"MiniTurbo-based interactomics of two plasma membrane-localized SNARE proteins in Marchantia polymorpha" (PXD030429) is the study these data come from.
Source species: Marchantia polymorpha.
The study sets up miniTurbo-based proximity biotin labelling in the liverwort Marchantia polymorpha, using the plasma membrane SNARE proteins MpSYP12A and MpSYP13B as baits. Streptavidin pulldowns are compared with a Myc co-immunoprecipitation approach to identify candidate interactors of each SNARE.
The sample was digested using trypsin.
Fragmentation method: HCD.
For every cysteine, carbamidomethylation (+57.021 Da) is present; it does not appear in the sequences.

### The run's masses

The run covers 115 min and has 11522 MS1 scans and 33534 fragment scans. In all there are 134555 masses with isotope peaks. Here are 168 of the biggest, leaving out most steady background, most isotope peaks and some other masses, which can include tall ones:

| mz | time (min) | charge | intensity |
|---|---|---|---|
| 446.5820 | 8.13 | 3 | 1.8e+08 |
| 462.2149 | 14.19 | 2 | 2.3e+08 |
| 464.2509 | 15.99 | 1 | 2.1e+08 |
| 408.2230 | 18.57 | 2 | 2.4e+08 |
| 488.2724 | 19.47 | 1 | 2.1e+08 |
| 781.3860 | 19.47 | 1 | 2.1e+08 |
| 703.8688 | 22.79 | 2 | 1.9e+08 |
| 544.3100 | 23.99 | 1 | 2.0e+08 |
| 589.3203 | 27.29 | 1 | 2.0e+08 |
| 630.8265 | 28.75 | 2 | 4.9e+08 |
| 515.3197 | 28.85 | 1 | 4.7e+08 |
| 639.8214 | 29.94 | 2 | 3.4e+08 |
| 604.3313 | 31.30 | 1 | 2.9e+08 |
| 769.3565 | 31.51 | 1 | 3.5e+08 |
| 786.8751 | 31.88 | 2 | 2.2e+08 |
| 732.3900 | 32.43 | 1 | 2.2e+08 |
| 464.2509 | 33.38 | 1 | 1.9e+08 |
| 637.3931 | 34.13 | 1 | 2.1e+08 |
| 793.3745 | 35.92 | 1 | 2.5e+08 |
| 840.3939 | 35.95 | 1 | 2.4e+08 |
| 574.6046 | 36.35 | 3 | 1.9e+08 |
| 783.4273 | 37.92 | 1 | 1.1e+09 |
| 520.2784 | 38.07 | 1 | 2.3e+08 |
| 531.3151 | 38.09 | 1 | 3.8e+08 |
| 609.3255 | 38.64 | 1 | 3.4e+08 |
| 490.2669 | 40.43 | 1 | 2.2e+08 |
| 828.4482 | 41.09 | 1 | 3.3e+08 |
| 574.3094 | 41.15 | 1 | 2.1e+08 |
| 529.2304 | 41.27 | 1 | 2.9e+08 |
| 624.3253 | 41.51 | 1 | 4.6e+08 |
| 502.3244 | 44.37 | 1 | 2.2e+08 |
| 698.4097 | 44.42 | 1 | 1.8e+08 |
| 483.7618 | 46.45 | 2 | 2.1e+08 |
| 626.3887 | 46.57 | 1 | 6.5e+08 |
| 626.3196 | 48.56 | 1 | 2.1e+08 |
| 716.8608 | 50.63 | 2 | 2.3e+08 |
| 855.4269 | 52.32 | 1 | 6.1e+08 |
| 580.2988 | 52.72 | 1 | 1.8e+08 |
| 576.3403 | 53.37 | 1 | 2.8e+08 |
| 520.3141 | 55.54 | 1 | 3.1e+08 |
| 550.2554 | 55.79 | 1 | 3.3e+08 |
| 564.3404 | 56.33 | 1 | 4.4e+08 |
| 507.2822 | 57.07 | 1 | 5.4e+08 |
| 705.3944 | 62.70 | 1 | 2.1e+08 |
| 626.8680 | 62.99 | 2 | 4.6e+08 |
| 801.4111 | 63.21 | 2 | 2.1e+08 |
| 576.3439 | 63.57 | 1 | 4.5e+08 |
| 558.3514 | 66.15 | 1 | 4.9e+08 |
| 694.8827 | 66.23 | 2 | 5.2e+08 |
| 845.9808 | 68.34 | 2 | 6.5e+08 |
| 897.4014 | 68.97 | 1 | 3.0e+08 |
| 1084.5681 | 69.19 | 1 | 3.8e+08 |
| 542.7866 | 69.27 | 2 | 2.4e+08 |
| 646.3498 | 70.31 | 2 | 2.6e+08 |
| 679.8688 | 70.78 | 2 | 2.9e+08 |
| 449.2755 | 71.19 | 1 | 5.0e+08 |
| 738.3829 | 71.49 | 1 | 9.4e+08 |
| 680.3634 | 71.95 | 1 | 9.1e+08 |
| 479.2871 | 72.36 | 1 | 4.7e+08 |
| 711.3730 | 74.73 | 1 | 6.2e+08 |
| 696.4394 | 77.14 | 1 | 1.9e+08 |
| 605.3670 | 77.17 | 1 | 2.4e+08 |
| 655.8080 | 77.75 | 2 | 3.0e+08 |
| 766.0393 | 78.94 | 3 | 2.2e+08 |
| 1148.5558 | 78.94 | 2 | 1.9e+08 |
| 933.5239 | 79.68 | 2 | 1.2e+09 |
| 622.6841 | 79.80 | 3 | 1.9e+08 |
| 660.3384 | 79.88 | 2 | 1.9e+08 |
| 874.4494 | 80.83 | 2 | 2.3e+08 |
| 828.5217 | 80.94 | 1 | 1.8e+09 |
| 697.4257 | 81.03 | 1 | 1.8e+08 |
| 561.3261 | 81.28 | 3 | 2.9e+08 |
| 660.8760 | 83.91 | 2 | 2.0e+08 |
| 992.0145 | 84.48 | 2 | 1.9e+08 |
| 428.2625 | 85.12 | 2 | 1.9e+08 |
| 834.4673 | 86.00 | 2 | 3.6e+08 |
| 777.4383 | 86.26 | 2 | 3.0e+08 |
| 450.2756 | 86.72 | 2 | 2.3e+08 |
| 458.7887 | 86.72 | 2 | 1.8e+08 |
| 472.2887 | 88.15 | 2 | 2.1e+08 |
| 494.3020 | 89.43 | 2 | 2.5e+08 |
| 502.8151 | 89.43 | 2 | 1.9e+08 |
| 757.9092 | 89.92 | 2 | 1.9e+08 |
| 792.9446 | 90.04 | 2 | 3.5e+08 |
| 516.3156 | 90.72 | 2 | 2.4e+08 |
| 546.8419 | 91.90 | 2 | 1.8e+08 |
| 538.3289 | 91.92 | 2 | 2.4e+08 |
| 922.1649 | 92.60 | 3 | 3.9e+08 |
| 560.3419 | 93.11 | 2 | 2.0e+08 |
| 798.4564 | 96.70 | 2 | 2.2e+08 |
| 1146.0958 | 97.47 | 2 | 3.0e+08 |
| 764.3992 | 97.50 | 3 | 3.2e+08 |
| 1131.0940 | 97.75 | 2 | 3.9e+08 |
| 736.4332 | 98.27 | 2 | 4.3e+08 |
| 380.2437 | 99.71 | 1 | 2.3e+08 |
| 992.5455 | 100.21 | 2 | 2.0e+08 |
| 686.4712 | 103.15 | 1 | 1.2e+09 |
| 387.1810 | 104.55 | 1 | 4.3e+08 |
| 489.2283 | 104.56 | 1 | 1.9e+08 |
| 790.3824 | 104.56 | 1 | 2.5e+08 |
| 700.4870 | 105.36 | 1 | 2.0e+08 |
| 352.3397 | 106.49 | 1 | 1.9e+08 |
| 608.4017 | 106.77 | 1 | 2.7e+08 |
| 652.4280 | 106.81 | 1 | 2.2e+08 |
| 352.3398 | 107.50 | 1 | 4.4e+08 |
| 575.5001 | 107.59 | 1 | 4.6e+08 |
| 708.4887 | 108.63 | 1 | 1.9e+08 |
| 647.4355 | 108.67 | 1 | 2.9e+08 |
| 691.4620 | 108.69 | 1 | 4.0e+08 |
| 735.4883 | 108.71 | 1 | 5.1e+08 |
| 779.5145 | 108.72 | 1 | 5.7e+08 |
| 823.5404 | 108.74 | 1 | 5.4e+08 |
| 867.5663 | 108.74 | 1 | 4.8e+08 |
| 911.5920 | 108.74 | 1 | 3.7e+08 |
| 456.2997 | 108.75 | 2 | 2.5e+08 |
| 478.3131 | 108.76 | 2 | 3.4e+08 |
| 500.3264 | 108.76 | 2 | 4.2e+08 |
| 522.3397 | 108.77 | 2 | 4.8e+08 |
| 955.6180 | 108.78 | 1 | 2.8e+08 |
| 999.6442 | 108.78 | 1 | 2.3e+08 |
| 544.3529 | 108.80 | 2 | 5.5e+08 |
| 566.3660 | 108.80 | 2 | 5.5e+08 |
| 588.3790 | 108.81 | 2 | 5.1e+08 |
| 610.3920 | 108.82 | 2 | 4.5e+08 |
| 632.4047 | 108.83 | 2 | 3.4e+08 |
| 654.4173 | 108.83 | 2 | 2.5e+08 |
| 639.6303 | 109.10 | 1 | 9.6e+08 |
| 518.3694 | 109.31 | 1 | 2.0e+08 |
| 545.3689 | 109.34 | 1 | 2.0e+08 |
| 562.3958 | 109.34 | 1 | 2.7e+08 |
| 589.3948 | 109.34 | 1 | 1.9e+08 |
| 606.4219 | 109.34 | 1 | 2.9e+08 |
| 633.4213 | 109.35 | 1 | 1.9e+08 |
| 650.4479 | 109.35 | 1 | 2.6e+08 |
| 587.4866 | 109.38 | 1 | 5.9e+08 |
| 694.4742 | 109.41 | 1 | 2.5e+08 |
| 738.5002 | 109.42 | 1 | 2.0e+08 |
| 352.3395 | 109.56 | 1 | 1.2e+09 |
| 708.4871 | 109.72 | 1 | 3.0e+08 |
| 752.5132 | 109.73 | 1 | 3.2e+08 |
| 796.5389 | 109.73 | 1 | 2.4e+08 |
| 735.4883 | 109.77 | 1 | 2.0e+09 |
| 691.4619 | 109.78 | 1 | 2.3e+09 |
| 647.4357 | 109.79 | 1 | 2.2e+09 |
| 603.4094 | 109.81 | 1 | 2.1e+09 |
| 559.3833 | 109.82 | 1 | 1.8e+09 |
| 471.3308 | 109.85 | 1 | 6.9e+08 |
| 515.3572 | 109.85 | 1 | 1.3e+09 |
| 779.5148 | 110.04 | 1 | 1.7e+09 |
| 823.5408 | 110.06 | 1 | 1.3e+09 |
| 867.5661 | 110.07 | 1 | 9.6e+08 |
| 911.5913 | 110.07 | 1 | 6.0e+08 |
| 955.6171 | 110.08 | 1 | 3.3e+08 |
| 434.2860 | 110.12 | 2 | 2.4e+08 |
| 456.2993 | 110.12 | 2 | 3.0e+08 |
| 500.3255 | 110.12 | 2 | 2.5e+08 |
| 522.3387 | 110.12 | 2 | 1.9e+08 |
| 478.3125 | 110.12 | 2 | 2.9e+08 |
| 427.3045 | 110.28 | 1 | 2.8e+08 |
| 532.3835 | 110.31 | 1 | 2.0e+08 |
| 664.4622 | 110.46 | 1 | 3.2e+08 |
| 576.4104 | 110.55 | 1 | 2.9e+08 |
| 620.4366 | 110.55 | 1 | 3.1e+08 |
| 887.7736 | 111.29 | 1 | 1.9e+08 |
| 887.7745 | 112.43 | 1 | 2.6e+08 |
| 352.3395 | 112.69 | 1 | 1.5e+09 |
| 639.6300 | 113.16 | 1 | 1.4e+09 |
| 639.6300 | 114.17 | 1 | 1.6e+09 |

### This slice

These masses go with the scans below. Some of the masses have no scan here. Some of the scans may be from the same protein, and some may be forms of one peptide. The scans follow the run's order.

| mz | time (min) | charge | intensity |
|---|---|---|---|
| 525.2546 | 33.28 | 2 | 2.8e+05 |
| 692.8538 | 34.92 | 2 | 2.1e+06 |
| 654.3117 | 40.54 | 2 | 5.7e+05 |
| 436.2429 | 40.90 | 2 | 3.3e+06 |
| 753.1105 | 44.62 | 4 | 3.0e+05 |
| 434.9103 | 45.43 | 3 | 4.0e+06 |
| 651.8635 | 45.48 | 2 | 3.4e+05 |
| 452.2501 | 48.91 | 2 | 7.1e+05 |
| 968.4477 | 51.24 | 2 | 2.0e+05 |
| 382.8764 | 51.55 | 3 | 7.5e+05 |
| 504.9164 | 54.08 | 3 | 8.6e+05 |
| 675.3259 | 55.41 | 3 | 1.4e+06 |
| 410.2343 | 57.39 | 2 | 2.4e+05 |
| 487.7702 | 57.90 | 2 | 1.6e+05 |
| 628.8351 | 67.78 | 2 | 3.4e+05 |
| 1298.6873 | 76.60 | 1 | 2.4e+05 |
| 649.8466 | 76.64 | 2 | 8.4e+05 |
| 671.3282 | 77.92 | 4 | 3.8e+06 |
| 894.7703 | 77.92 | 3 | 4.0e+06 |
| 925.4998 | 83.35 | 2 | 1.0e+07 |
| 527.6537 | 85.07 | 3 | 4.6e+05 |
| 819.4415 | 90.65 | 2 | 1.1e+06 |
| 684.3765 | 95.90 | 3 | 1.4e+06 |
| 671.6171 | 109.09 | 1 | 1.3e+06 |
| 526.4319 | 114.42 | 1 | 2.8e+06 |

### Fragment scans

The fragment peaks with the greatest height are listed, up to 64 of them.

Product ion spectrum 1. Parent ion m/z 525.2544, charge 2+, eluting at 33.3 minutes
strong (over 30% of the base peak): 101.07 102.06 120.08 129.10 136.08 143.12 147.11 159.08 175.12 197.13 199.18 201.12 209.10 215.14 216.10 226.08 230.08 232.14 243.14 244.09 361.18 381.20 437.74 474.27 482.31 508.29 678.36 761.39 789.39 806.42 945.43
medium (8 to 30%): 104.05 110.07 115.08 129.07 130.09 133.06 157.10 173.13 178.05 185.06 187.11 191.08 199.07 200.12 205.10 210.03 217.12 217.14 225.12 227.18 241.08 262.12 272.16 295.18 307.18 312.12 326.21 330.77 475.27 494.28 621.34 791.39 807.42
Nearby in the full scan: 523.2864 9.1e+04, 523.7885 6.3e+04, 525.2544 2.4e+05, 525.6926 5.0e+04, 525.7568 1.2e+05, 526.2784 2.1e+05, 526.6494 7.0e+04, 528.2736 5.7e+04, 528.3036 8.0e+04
Assignment: NEQGFIEGR - 99%
Protein: ADP,ATP carrier protein (AXG93_3491s1200, A0A176VMV4)
Assignments:
mz,ion
101.07,immonium Q
102.06,immonium E
120.08,immonium F
175.12,y1
216.10,a2
226.08,b2-H2O
232.14,y2
244.09,b2
361.18,y3
474.27,y4
621.34,y5
678.36,y6
789.39,y7-NH3
806.42,y7

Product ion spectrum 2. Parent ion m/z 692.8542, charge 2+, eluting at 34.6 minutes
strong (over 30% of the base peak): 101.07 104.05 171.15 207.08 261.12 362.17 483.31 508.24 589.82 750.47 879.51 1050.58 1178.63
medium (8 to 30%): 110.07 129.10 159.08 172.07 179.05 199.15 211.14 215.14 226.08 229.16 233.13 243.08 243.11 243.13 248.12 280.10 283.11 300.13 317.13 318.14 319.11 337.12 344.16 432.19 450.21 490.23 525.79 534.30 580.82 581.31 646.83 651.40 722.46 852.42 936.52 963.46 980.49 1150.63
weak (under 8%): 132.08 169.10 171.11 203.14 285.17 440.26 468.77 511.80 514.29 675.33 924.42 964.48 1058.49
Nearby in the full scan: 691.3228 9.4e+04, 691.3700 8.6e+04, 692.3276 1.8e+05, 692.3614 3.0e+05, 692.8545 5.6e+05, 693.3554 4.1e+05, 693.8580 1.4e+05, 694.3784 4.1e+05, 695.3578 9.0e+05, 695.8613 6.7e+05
Assignment: VVQRPAVEGNQMG - 99%
Protein: ATP-dependent Clp protease proteolytic subunit (AXG93_1433s1320, A0A176WA01)
Assignments:
mz,ion
101.07,immonium Q
104.05,immonium M
169.10,PA internal
171.11,AV internal
171.15,a2
172.07,GN internal
199.15,b2
207.08,y2
243.11,NQ internal
285.17,QR internal
300.13,GNQ internal
317.13,y3-H2O
440.26,b8++
468.77,b9++
483.31,b4
525.79,b10++
580.82,b11-H2O++
581.31,b11-NH3++
589.82,b11++
646.83,b12-NH3++
651.40,b6
722.46,a7
750.47,b7
879.51,b8
936.52,b9
1050.58,b10
1178.63,b11

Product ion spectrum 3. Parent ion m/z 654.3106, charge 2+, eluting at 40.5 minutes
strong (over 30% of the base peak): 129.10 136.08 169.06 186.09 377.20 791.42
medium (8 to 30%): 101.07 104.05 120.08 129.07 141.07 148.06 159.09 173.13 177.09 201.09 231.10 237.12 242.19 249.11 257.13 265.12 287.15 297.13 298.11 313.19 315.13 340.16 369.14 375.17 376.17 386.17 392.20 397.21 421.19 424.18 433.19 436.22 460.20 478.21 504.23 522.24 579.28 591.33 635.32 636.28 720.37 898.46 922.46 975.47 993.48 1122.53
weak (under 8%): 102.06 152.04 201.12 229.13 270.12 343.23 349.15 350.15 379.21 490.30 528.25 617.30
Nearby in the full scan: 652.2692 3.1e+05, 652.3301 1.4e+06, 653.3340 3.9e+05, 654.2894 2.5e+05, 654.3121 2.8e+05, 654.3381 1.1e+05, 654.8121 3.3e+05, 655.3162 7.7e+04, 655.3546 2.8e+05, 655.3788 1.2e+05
Assignment: GQEAMAETLKTE - 99%
Protein: ATP-dependent Clp protease proteolytic subunit (AXG93_1433s1320, A0A176WA01)
Assignments:
mz,ion
101.07,immonium Q
102.06,immonium E
104.05,immonium M
148.06,y1
169.06,b2-NH3
186.09,b2
201.09,EA internal
231.10,y2-H2O
242.19,LK internal
249.11,y2
298.11,b3-NH3
315.13,b3
343.23,TLK internal
369.14,b4-NH3
377.20,y3
386.17,b4
490.30,y4
591.33,y5
720.37,y6
791.42,y7
922.46,y8
975.47,y9-H2O
993.48,y9
1122.53,y10

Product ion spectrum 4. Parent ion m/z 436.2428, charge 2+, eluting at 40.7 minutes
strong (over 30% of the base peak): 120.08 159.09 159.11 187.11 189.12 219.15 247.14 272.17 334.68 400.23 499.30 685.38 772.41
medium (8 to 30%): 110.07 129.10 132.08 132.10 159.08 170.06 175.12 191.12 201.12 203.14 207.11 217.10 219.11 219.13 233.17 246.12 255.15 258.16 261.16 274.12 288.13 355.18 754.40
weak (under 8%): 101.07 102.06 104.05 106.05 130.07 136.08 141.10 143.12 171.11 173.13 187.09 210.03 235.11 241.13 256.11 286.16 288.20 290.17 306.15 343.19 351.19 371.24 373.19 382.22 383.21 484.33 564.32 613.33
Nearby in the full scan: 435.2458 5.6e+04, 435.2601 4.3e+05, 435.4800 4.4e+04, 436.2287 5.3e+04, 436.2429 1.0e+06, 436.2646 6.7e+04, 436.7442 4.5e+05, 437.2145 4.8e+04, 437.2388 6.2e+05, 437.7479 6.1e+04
Assignment: VSWVQPR - 99%
Protein: PCI domain-containing protein (AXG93_3472s1100, A0A176WPN3)
Assignments:
mz,ion
101.07,immonium Q
159.09,immonium W
159.11,a2
175.12,y1
187.11,b2
246.12,SW-CO internal
255.15,y2-NH3
256.11,SW-H2O internal
258.16,WV-CO internal
272.17,y2
274.12,SW internal
286.16,WV internal
334.68,y5-NH3++
343.19,y5++
355.18,b3-H2O
373.19,b3
382.22,y3-H2O
383.21,y3-NH3
400.23,y3
499.30,y4
685.38,y5
754.40,y6-H2O
772.41,y6

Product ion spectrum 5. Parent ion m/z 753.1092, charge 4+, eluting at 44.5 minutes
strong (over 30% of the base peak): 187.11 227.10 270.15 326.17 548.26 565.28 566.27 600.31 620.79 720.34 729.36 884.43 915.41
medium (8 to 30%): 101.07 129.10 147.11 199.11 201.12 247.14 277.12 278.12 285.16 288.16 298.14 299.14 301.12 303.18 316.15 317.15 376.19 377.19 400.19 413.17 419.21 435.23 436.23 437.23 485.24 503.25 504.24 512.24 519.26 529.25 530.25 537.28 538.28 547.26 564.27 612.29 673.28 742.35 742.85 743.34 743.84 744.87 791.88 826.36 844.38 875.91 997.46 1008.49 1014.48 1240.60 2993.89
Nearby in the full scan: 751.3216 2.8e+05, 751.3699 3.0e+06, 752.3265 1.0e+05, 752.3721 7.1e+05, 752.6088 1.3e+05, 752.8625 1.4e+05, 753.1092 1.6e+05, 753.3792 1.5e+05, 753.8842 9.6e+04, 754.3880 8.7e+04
Assignment: GTSKEPAEEAKEPEVGQPEVADEPAEQR picked at isotope +2 - 90%
Protein: RRM domain-containing protein (AXG93_406s1310, A0A176VCB8)
Assignments:
mz,ion
101.07,immonium Q
303.18,y2
326.17,PEV internal
413.17,ADEP internal
485.24,b5-H2O
503.25,b5
547.26,b16+++
600.31,y5
612.29,y11-NH3++
620.79,y11++
729.36,y6
742.35,b14++
742.85,b14++ M+1
791.88,b15++
826.36,y7-H2O
844.38,y7
875.91,y16++
884.43,b17++
915.41,y8
997.46,b19++
1014.48,y9
1240.60,y11

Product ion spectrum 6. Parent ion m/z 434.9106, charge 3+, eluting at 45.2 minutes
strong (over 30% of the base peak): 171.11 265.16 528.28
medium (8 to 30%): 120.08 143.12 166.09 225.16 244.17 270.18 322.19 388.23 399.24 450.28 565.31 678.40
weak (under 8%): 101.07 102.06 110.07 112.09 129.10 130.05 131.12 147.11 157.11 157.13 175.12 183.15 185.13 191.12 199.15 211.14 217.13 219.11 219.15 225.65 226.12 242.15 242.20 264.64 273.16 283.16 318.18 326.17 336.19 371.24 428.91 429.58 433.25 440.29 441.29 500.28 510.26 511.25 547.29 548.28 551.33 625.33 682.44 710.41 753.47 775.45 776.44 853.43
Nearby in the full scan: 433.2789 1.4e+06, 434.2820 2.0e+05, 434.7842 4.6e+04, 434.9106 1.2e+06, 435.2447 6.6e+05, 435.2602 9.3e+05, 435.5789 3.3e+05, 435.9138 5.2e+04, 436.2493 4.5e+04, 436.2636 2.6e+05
Assignment: RIEEPLDKFR - 99%
Protein: PCI domain-containing protein (AXG93_3472s1100, A0A176WPN3)
Assignments:
mz,ion
102.06,immonium E
112.09,immonium R-NH3
120.08,immonium F
157.11,y1-H2O
175.12,y1
191.12,b3-H2O++
217.13,y3-NH3++
225.65,y3++
242.20,a2
264.64,b4++
283.16,y4++
322.19,y2
326.17,PLD internal
371.24,a3
388.23,y6++
399.24,b3
428.91,prec-H2O+++
433.25,y3-NH3
450.28,y3
500.28,a4
511.25,b4-NH3
528.28,b4
547.29,y4-H2O
548.28,y4-NH3
565.31,y4
625.33,b5
678.40,y5
775.45,y6

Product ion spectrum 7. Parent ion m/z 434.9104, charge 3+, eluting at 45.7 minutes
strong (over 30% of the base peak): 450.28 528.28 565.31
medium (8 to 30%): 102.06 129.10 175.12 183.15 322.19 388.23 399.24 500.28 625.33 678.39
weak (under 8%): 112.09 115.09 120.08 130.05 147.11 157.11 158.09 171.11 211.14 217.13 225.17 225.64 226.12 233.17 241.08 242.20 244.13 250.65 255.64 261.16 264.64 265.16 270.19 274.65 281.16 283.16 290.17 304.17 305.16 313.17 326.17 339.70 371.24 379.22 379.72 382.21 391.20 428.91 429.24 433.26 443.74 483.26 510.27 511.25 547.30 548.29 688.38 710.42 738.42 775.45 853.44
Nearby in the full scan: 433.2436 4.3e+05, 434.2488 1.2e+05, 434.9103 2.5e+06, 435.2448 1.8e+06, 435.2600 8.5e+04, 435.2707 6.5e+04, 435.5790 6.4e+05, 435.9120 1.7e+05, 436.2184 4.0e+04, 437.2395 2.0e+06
The same precursor as scan 6. Shared peaks include that scan's y2, y3, y3++, y4, y4++, y5, y6 and y6++.
Assignment: RIEEPLDKFR - 99%
Protein: PCI domain-containing protein (AXG93_3472s1100, A0A176WPN3)
Assignments:
mz,ion
102.06,immonium E
112.09,immonium R-NH3
120.08,immonium F
157.11,y1-H2O
158.09,y1-NH3
175.12,y1
183.15,PL-CO internal
211.14,PL internal
217.13,y3-NH3++
225.64,y3++
242.20,a2
244.13,DK internal
255.64,b4-H2O++
264.64,b4++
270.19,b2
274.65,y4-NH3++
283.16,y4++
304.17,b5-H2O++
305.16,y2-NH3
313.17,b5++
322.19,y2
326.17,PLD internal
339.70,y5++
371.24,a3
379.22,y6-H2O++
382.21,b3-NH3
388.23,y6++
391.20,DKF internal
399.24,b3
428.91,prec-H2O+++
429.24,prec-NH3+++
433.26,y3-NH3
443.74,y7-H2O++
450.28,y3
500.28,a4
510.27,b4-H2O
511.25,b4-NH3
528.28,b4
547.30,y4-H2O
548.29,y4-NH3
565.31,y4
625.33,b5
678.39,y5
710.42,a6
738.42,b6
775.45,y6
853.44,b7

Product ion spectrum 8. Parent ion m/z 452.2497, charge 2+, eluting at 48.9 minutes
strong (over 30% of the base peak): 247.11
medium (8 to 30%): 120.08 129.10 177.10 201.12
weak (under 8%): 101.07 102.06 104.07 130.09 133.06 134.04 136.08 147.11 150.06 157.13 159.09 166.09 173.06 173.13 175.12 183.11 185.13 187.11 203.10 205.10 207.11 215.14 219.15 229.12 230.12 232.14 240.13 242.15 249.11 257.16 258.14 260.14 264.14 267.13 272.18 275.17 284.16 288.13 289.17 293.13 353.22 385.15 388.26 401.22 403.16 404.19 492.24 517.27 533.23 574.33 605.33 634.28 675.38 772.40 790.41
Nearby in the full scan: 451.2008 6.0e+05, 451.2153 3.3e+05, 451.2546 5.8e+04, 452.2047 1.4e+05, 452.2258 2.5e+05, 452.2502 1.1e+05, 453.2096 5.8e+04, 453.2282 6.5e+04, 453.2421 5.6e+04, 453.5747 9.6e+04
Assignment: LDTWLQK - 99%
Protein: PCI domain-containing protein (AXG93_3472s1100, A0A176WPN3)
Assignments:
mz,ion
101.07,immonium Q
129.10,y1-H2O
130.09,y1-NH3
147.11,y1
159.09,immonium W
201.12,a2
229.12,b2
257.16,y2-H2O
258.14,y2-NH3
275.17,y2
385.15,DTW-H2O internal
388.26,y3
401.22,TWL internal
403.16,DTW internal
574.33,y4
675.38,y5
772.40,y6-H2O
790.41,y6

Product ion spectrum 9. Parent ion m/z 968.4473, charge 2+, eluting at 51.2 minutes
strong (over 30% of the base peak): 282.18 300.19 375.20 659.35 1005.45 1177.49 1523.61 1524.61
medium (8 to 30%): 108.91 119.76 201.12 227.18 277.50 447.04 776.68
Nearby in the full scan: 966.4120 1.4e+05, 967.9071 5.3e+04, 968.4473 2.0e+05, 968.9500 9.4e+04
Assignment: LSVIGDSSGDGSSDGGAVEAR - 90%
Protein: Smr domain-containing protein (Mp_1g08510, A0AAF6AMY9)
Assignments:
mz,ion
201.12,b2
282.18,b3-H2O
300.19,b3
375.20,y3
659.35,y7
1005.45,y11
1177.49,y13
1523.61,y17
1524.61,y17 M+1

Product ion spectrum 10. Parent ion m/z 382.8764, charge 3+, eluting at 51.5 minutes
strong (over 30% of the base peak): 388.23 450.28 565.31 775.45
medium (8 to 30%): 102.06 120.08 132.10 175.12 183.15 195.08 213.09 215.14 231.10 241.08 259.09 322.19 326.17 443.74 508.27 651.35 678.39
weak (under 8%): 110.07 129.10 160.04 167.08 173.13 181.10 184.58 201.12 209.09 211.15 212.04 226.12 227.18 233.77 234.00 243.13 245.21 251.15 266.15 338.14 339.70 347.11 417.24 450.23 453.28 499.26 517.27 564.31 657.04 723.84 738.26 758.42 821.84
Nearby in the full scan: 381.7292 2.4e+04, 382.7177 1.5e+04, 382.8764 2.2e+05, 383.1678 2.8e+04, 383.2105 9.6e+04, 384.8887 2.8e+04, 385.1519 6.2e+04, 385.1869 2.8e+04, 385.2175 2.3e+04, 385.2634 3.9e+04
Compared with scan 7, the neutral mass is about 156.10 Da lighter. Shared peaks include that scan's y1, y2, y3, y4, y5, y5++, y6 and y6++. Shifted by that mass: scan 7's b3 to 243.13 (b2 here).
Assignment: IEEPLDKFR - 99%
Protein: PCI domain-containing protein (AXG93_3472s1100, A0A176WPN3)
Assignments:
mz,ion
102.06,immonium E
120.08,immonium F
175.12,y1
183.15,PL-CO internal
211.15,PL internal
215.14,a2
231.10,EE-CO internal
241.08,EE-H2O internal
243.13,b2
259.09,EE internal
322.19,y2
326.17,PLD internal
339.70,y5++
388.23,y6++
443.74,y7-H2O++
450.28,y3
508.27,y8-H2O++
517.27,y8++
565.31,y4
678.39,y5
758.42,y6-NH3
775.45,y6

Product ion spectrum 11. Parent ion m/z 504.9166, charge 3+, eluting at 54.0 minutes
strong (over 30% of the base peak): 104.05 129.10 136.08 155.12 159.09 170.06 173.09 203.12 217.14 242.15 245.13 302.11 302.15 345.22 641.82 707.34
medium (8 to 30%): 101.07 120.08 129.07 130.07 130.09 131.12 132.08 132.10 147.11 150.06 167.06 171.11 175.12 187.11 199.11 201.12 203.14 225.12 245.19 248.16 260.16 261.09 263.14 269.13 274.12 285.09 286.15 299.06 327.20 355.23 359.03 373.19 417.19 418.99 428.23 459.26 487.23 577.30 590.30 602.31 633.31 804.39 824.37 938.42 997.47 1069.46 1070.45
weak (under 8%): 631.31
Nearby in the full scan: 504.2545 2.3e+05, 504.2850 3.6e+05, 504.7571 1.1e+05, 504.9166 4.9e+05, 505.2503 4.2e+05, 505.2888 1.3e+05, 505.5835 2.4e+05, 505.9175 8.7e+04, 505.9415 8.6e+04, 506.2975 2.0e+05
Assignment: VMERPFYMNPTK - 99%
Protein: ATP-dependent Clp protease proteolytic subunit (AXG93_1433s1320, A0A176WA01)
Assignments:
mz,ion
104.05,immonium M
120.08,immonium F
129.10,y1-H2O
130.09,y1-NH3
136.08,immonium Y
147.11,y1
203.12,a2
248.16,y2
327.20,y3-H2O
345.22,y3
417.19,MER internal
459.26,y4
577.30,y9++
590.30,y5
641.82,y10++
707.34,y11++
997.47,y8

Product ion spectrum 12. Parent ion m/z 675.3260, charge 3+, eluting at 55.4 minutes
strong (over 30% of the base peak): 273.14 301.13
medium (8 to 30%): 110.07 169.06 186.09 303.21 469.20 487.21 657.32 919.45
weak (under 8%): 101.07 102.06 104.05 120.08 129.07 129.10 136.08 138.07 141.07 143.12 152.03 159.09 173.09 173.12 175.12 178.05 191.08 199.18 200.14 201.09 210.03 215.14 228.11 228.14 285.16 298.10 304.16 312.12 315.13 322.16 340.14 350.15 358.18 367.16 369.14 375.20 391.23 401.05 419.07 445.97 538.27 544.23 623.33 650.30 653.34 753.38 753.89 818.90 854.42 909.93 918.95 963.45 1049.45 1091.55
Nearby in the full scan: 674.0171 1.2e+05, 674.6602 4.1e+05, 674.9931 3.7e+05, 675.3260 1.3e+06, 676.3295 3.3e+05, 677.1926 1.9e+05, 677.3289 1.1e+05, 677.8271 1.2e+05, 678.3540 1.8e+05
Assignment: GQEAMAETLKTEEWDKR picked at isotope +2 - 99%
Protein: ATP-dependent Clp protease proteolytic subunit (AXG93_1433s1320, A0A176WA01)
Assignments:
mz,ion
101.07,immonium Q
102.06,immonium E
104.05,immonium M
159.09,immonium W
169.06,b2-NH3
175.12,y1
186.09,b2
298.10,b3-NH3
303.21,y2
315.13,b3
358.18,y5-H2O++
369.14,b4-NH3
653.34,y10++
753.38,y12++
753.89,y12++ M+1
818.90,y13++
854.42,y14++
918.95,y15++
919.45,y15++ M+1
963.45,y7
1091.55,y8

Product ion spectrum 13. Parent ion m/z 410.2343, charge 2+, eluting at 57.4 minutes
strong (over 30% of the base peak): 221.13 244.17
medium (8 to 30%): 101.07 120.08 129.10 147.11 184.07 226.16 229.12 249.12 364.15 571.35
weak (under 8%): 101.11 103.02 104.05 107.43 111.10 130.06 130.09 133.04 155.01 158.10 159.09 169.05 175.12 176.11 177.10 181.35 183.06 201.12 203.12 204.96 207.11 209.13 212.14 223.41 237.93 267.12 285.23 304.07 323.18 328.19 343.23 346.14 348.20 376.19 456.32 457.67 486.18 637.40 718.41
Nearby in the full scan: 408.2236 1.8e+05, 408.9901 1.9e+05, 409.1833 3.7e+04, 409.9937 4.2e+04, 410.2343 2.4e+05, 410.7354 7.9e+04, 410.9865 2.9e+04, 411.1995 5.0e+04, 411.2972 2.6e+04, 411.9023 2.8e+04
Assignment: TFDLVPK - 99%
Protein: riboflavin kinase (AXG93_3786s1210, A0A176W114)
Assignments:
mz,ion
101.11,immonium K
120.08,immonium F
129.10,y1-H2O
130.09,y1-NH3
147.11,y1
201.12,DL-CO internal
221.13,a2
226.16,y2-H2O
229.12,DL internal
244.17,y2
249.12,b2
328.19,DLV internal
343.23,y3
346.14,b3-H2O
364.15,b3
376.19,FDL internal
456.32,y4
571.35,y5
718.41,y6

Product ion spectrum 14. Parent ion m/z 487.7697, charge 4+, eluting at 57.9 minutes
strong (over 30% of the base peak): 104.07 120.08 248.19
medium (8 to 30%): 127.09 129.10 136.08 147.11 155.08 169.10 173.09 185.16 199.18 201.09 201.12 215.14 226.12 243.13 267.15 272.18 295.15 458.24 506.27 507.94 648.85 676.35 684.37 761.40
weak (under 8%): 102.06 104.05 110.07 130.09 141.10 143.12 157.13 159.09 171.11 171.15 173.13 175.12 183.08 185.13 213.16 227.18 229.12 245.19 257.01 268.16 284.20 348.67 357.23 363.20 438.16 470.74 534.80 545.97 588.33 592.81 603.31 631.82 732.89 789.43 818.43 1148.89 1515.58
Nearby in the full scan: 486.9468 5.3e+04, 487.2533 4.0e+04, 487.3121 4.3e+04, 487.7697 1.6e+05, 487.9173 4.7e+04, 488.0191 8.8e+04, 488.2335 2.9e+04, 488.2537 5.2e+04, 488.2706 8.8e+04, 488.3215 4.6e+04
Assignment: EAILGPALDKGASHEAAGLK - 99%
Protein: RRM domain-containing protein (AXG93_406s1310, A0A176VCB8)
Assignments:
mz,ion
102.06,a1
110.07,immonium H
129.10,y1-H2O
130.09,y1-NH3
147.11,y1
173.09,a2
183.08,b2-H2O
201.09,b2
226.12,GPA internal
268.16,LGP internal
284.20,ILG internal
363.20,y7++
470.74,y10++
507.94,y16+++
534.80,y11++
588.33,y6
648.85,y13++
684.37,y14++
732.89,y15++
761.40,y16++

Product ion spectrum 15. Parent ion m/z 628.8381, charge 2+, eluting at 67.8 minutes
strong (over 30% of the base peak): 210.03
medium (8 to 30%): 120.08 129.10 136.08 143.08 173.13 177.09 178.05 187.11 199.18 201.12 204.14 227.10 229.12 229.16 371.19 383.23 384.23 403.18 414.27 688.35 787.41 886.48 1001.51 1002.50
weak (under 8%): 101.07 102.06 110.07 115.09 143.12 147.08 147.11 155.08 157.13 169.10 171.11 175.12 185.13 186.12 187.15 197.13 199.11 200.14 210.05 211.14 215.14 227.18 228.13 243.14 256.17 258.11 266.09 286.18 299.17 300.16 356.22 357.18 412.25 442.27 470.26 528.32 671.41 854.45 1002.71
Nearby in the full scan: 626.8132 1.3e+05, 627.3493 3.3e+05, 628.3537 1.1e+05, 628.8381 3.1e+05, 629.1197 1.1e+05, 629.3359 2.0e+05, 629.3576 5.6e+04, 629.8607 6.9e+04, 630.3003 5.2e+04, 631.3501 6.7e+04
Assignment: AAIDVVCNPLGK - 99%
Protein: ADP,ATP carrier protein (AXG93_3491s1200, A0A176VMV4)
Assignments:
mz,ion
115.09,a2
129.10,y1-H2O
143.08,b2
147.11,y1
186.12,y2-H2O
187.11,y2-NH3
204.14,y2
256.17,b3
300.16,AID internal
371.19,b4
414.27,y4
442.27,a5
470.26,b5
528.32,y5
688.35,y6
787.41,y7
1001.51,y9

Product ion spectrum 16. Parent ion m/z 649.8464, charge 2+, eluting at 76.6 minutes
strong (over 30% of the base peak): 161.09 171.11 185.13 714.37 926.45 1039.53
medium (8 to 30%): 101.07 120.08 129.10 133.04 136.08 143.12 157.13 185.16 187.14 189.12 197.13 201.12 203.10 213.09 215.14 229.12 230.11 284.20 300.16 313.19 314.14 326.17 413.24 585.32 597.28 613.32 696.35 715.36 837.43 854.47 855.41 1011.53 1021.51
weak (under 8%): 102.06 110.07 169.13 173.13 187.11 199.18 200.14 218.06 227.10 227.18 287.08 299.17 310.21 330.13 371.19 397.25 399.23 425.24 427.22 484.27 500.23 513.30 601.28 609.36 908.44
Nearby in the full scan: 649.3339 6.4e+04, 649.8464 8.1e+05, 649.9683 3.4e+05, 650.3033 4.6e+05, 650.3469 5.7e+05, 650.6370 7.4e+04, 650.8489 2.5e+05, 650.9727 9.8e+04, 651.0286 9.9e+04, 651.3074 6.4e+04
Assignment: LAVEAETPDLVAA - 99%
Protein: PCI domain-containing protein (AXG93_3472s1100, A0A176WPN3)
Assignments:
mz,ion
102.06,immonium E
143.12,AV-CO internal
157.13,a2
161.09,y2
171.11,AV internal
185.13,b2
201.12,VE-CO internal
213.09,PD internal
229.12,VE internal
284.20,b3
300.16,AVE internal
314.14,TPD internal
326.17,PDL internal
330.13,EAE internal
371.19,AVEA internal
399.23,DLVA internal
413.24,b4
425.24,PDLV internal
427.22,TPDL internal
484.27,b5
585.32,y6
613.32,b6
696.35,b7-H2O
714.37,b7
908.44,b9-H2O
926.45,b9
1011.53,a10
1021.51,b10-H2O
1039.53,b10

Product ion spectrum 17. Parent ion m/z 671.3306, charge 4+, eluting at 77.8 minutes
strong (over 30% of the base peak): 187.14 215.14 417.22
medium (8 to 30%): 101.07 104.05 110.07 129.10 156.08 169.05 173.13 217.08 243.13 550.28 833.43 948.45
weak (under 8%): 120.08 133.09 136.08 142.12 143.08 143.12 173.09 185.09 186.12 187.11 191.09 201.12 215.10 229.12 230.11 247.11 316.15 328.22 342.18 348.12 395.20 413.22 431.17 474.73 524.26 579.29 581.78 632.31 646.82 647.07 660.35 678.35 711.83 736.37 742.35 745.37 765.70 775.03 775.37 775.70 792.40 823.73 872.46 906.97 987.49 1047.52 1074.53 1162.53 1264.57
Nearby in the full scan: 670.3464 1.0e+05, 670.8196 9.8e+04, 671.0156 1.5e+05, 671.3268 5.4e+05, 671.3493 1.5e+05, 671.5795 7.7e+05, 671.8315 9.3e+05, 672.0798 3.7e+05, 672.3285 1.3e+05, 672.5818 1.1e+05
Assignment: TILEEGKTTLDSMTDVDPSVHASVH - 99%
Protein: PCI domain-containing protein (AXG93_3472s1100, A0A176WPN3)
Assignments:
mz,ion
104.05,immonium M
110.07,immonium H
156.08,y1
185.09,PS internal
186.12,GK internal
187.11,SV internal
187.14,a2
201.12,LD-CO internal
215.10,DV internal
215.14,b2
217.08,TD internal
229.12,LD internal
243.13,LE internal
316.15,LDS internal
328.22,b3
342.18,y3
348.12,MTD internal
395.20,y4-H2O
413.22,y4
417.22,y8++
474.73,y9++
524.26,y10++
550.28,y5
579.29,PSVHAS internal
581.78,y11++
632.31,y12++
736.37,y7
833.43,y8
948.45,y9
1047.52,y10

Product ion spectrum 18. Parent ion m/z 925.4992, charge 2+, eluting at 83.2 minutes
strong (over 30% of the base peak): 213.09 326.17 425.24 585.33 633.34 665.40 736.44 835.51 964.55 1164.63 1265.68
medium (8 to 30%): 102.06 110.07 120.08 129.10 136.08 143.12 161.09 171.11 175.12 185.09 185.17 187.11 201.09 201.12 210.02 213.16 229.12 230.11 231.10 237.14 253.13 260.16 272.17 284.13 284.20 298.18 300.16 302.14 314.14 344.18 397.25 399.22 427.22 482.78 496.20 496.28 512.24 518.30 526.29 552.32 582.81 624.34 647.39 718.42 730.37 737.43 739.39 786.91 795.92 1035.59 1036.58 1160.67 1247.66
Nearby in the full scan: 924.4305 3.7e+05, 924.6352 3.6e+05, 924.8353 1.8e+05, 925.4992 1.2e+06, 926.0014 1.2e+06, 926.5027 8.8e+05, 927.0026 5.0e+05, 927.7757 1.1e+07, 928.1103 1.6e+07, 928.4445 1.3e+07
Relative to scan 16, this peptide measures about 551.31 Da heavier. Shared peaks include that scan's y2 and y6. Moved by the same mass: that scan's b2 to 736.44 (b7 here), b3 to 835.51 (b8 here), b4 to 964.55 (b9 here), b5 to 1035.59 (b10 here), b6 to 1164.63 (b11 here).
Assignment: VHTTLLAVEAETPDLVAA - 99%
Protein: PCI domain-containing protein (AXG93_3472s1100, A0A176WPN3)
Assignments:
mz,ion
102.06,immonium E
110.07,immonium H
143.12,AV-CO internal
161.09,y2
171.11,AV internal
185.09,PD-CO internal
185.17,LV-CO internal
201.09,EA internal
201.12,VE-CO internal
213.09,PD internal
213.16,LV internal
229.12,VE internal
231.10,ET internal
237.14,b2
260.16,y3
284.13,AET-H2O internal
284.20,LAV internal
300.16,AVE internal
302.14,AET internal
314.14,TPD internal
326.17,PDL internal
399.22,DLVA internal
425.24,PDLV internal
427.22,TPDL internal
482.78,b9++
496.28,PDLVA internal
518.30,b10++
552.32,b5
582.81,b11++
585.33,y6
624.34,b12-H2O++
633.34,b12++
647.39,b6-H2O
665.40,b6
718.42,b7-H2O
730.37,b14-H2O++
736.44,b7
739.39,b14++
786.91,b15-H2O++
795.92,b15++
835.51,b8
964.55,b9
1035.59,b10
1164.63,b11
1247.66,b12-H2O
1265.68,b12

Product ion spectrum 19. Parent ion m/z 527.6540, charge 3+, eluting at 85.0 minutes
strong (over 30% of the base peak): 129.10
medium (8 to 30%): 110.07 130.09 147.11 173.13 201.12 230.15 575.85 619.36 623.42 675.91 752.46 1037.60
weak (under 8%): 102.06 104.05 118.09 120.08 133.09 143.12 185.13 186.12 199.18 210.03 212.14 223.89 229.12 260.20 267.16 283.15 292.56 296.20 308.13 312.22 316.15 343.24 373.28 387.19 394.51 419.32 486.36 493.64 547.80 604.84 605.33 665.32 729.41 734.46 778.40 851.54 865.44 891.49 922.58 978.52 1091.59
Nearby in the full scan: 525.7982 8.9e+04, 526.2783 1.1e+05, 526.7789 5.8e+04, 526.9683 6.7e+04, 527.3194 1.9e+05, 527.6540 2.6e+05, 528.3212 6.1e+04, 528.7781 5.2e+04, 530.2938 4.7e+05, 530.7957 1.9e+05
Assignment: TKLSLDAVEHLLIK picked at isotope +1 - 99%
Protein: PCI domain-containing protein (AXG93_3472s1100, A0A176WPN3)
Assignments:
mz,ion
102.06,immonium E
110.07,immonium H
129.10,y1-H2O
130.09,y1-NH3
147.11,y1
173.13,LS-CO internal
201.12,LS internal
212.14,b2-H2O
229.12,LD internal
230.15,b2
260.20,y2
312.22,y5++
316.15,SLD internal
343.24,b3
373.28,y3
387.19,SLDA internal
486.36,y4
493.64,y13+++
547.80,b10++
575.85,y10++
619.36,y11++
623.42,y5
675.91,y12++
729.41,b7
734.46,y6-H2O
752.46,y6
851.54,y7
922.58,y8
1037.60,y9

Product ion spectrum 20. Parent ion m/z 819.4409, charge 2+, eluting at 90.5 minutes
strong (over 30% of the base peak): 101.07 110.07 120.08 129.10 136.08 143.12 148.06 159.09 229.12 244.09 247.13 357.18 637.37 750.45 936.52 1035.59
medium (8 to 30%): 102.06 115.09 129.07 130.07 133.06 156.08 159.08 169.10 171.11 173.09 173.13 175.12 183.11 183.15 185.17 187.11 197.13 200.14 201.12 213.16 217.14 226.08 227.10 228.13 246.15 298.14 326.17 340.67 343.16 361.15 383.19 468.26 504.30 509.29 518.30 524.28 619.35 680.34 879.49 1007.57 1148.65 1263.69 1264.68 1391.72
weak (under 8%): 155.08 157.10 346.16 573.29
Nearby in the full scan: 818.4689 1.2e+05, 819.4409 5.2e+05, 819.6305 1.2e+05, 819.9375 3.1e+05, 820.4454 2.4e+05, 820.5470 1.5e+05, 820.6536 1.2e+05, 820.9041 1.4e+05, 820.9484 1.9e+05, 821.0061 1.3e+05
Assignment: SLSVHLIEGVIDQVE - 99%
Protein: PCI domain-containing protein (AXG93_3472s1100, A0A176WPN3)
Assignments:
mz,ion
101.07,immonium Q
102.06,immonium E
110.07,immonium H
129.10,GV-CO internal
148.06,y1
157.10,GV internal
169.10,SV-H2O internal
173.13,a2
183.11,b2-H2O
185.17,VI-CO internal
187.11,SV internal
200.14,QV-CO internal
201.12,b2
213.16,VI internal
228.13,QV internal
229.12,y2-H2O
244.09,DQ internal
247.13,y2
343.16,DQV internal
357.18,y3-H2O
509.29,b10-H2O++
518.30,b10++
524.28,b5
619.35,b6-H2O
637.37,b6
750.45,b7
879.49,b8
936.52,b9
1035.59,b10
1263.69,b12
1264.68,b12 M+1

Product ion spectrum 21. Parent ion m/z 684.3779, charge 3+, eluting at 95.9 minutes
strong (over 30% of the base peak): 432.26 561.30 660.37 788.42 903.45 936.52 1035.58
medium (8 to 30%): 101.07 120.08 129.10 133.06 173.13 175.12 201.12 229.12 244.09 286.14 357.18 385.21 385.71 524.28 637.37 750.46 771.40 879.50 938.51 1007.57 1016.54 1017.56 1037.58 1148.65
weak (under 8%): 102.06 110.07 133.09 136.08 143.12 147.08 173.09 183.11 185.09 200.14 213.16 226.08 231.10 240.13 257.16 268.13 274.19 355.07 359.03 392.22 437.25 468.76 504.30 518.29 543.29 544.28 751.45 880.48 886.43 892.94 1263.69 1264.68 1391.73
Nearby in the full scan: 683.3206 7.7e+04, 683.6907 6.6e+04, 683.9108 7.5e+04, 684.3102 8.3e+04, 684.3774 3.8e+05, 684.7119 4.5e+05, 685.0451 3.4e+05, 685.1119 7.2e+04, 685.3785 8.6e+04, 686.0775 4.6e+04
Relative to scan 20, this peptide measures about 413.24 Da heavier. The peaks in common include scan 20's b5, b6, b7, b8, b9, b10, b10++ and b12. Moved by the same mass: that scan's y1 to 561.30 (y5 here), y2 to 660.37 (y6 here).
Assignment: SLSVHLIEGVIDQVEGTVR - 99%
Protein: PCI domain-containing protein (AXG93_3472s1100, A0A176WPN3)
Assignments:
mz,ion
101.07,immonium Q
102.06,immonium E
110.07,immonium H
173.13,a2
175.12,y1
183.11,b2-H2O
201.12,b2
213.16,VI internal
229.12,ID internal
244.09,DQ internal
257.16,y2-NH3
268.13,EGV-H2O internal
274.19,y2
286.14,EGV internal
357.18,IDQ internal
385.21,GVID internal
385.71,y7-H2O++
432.26,y4
437.25,LSVH internal
468.76,b9++
518.29,b10++
524.28,b5
543.29,y5-H2O
561.30,y5
637.37,b6
660.37,y6
750.46,b7
771.40,y7-NH3
788.42,y7
879.50,b8
886.43,y8-NH3
903.45,y8
936.52,b9
1016.54,y9
1035.58,b10
1263.69,b12
1264.68,b12 M+1

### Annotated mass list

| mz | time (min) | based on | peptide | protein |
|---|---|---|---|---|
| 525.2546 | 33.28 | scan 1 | NEQGFIEGR | ADP,ATP carrier protein (A0A176VMV4) |
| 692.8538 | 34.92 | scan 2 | VVQRPAVEGNQMG | ATP-dependent Clp protease proteolytic subunit (A0A176WA01) |
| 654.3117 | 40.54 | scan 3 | GQEAMAETLKTE | ATP-dependent Clp protease proteolytic subunit (A0A176WA01) |
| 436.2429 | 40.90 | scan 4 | VSWVQPR | PCI domain-containing protein (A0A176WPN3) |
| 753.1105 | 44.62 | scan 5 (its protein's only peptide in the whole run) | GTSKEPAEEAKEPEVGQPEVADEPAEQR picked at isotope +2 | RRM domain-containing protein (A0A176VCB8) (rests on one peptide) |
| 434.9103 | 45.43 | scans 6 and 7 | RIEEPLDKFR | PCI domain-containing protein (A0A176WPN3) |
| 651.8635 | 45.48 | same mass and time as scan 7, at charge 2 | RIEEPLDKFR | PCI domain-containing protein (A0A176WPN3) |
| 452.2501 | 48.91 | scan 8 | LDTWLQK | PCI domain-containing protein (A0A176WPN3) |
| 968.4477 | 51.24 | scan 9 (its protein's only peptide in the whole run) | LSVIGDSSGDGSSDGGAVEAR | Smr domain-containing protein (A0AAF6AMY9) (rests on one peptide) |
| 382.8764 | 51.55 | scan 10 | IEEPLDKFR | PCI domain-containing protein (A0A176WPN3) |
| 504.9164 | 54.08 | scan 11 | VMERPFYMNPTK | ATP-dependent Clp protease proteolytic subunit (A0A176WA01) |
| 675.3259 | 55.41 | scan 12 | GQEAMAETLKTEEWDKR picked at isotope +2 | ATP-dependent Clp protease proteolytic subunit (A0A176WA01) |
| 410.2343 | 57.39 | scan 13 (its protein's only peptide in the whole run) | TFDLVPK | riboflavin kinase (A0A176W114) (rests on one peptide) |
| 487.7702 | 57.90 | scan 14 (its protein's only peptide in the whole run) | EAILGPALDKGASHEAAGLK | RRM domain-containing protein (A0A176VCB8) (rests on one peptide) |
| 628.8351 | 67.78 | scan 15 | AAIDVVCNPLGK | ADP,ATP carrier protein (A0A176VMV4) |
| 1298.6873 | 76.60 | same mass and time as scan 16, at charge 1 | LAVEAETPDLVAA | PCI domain-containing protein (A0A176WPN3) |
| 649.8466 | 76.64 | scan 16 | LAVEAETPDLVAA | PCI domain-containing protein (A0A176WPN3) |
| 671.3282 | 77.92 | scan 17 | TILEEGKTTLDSMTDVDPSVHASVH | PCI domain-containing protein (A0A176WPN3) |
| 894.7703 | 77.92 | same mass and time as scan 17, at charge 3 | TILEEGKTTLDSMTDVDPSVHASVH | PCI domain-containing protein (A0A176WPN3) |
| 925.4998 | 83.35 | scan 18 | VHTTLLAVEAETPDLVAA | PCI domain-containing protein (A0A176WPN3) |
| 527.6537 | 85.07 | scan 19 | TKLSLDAVEHLLIK picked at isotope +1 | PCI domain-containing protein (A0A176WPN3) |
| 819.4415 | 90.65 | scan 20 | SLSVHLIEGVIDQVE | PCI domain-containing protein (A0A176WPN3) |
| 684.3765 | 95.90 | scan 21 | SLSVHLIEGVIDQVEGTVR | PCI domain-containing protein (A0A176WPN3) |
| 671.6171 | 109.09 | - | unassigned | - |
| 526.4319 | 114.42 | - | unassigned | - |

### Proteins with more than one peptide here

- Scans 1 and 15: 2 peptides of ADP,ATP carrier protein (AXG93_3491s1200, A0A176VMV4). These scans cover residues 558-569 and 658-666 of its 716 residues.
- Scans 2, 3, 11 and 12: 4 peptides of ATP-dependent Clp protease proteolytic subunit (AXG93_1433s1320, A0A176WA01). These scans cover residues 277-288, 302-318 and 323-335 of its 335 residues.
- Scans 4, 6, 7, 8, 10, 16, 17, 18, 19, 20 and 21: 10 peptides of PCI domain-containing protein (AXG93_3472s1100, A0A176WPN3). These scans cover residues 110-119, 152-176, 324-363 and 377-401 of its 401 residues.
- Scans 5 and 14: 2 peptides of RRM domain-containing protein (AXG93_406s1310, A0A176VCB8). These scans cover residues 178-197 and 222-249 of its 382 residues.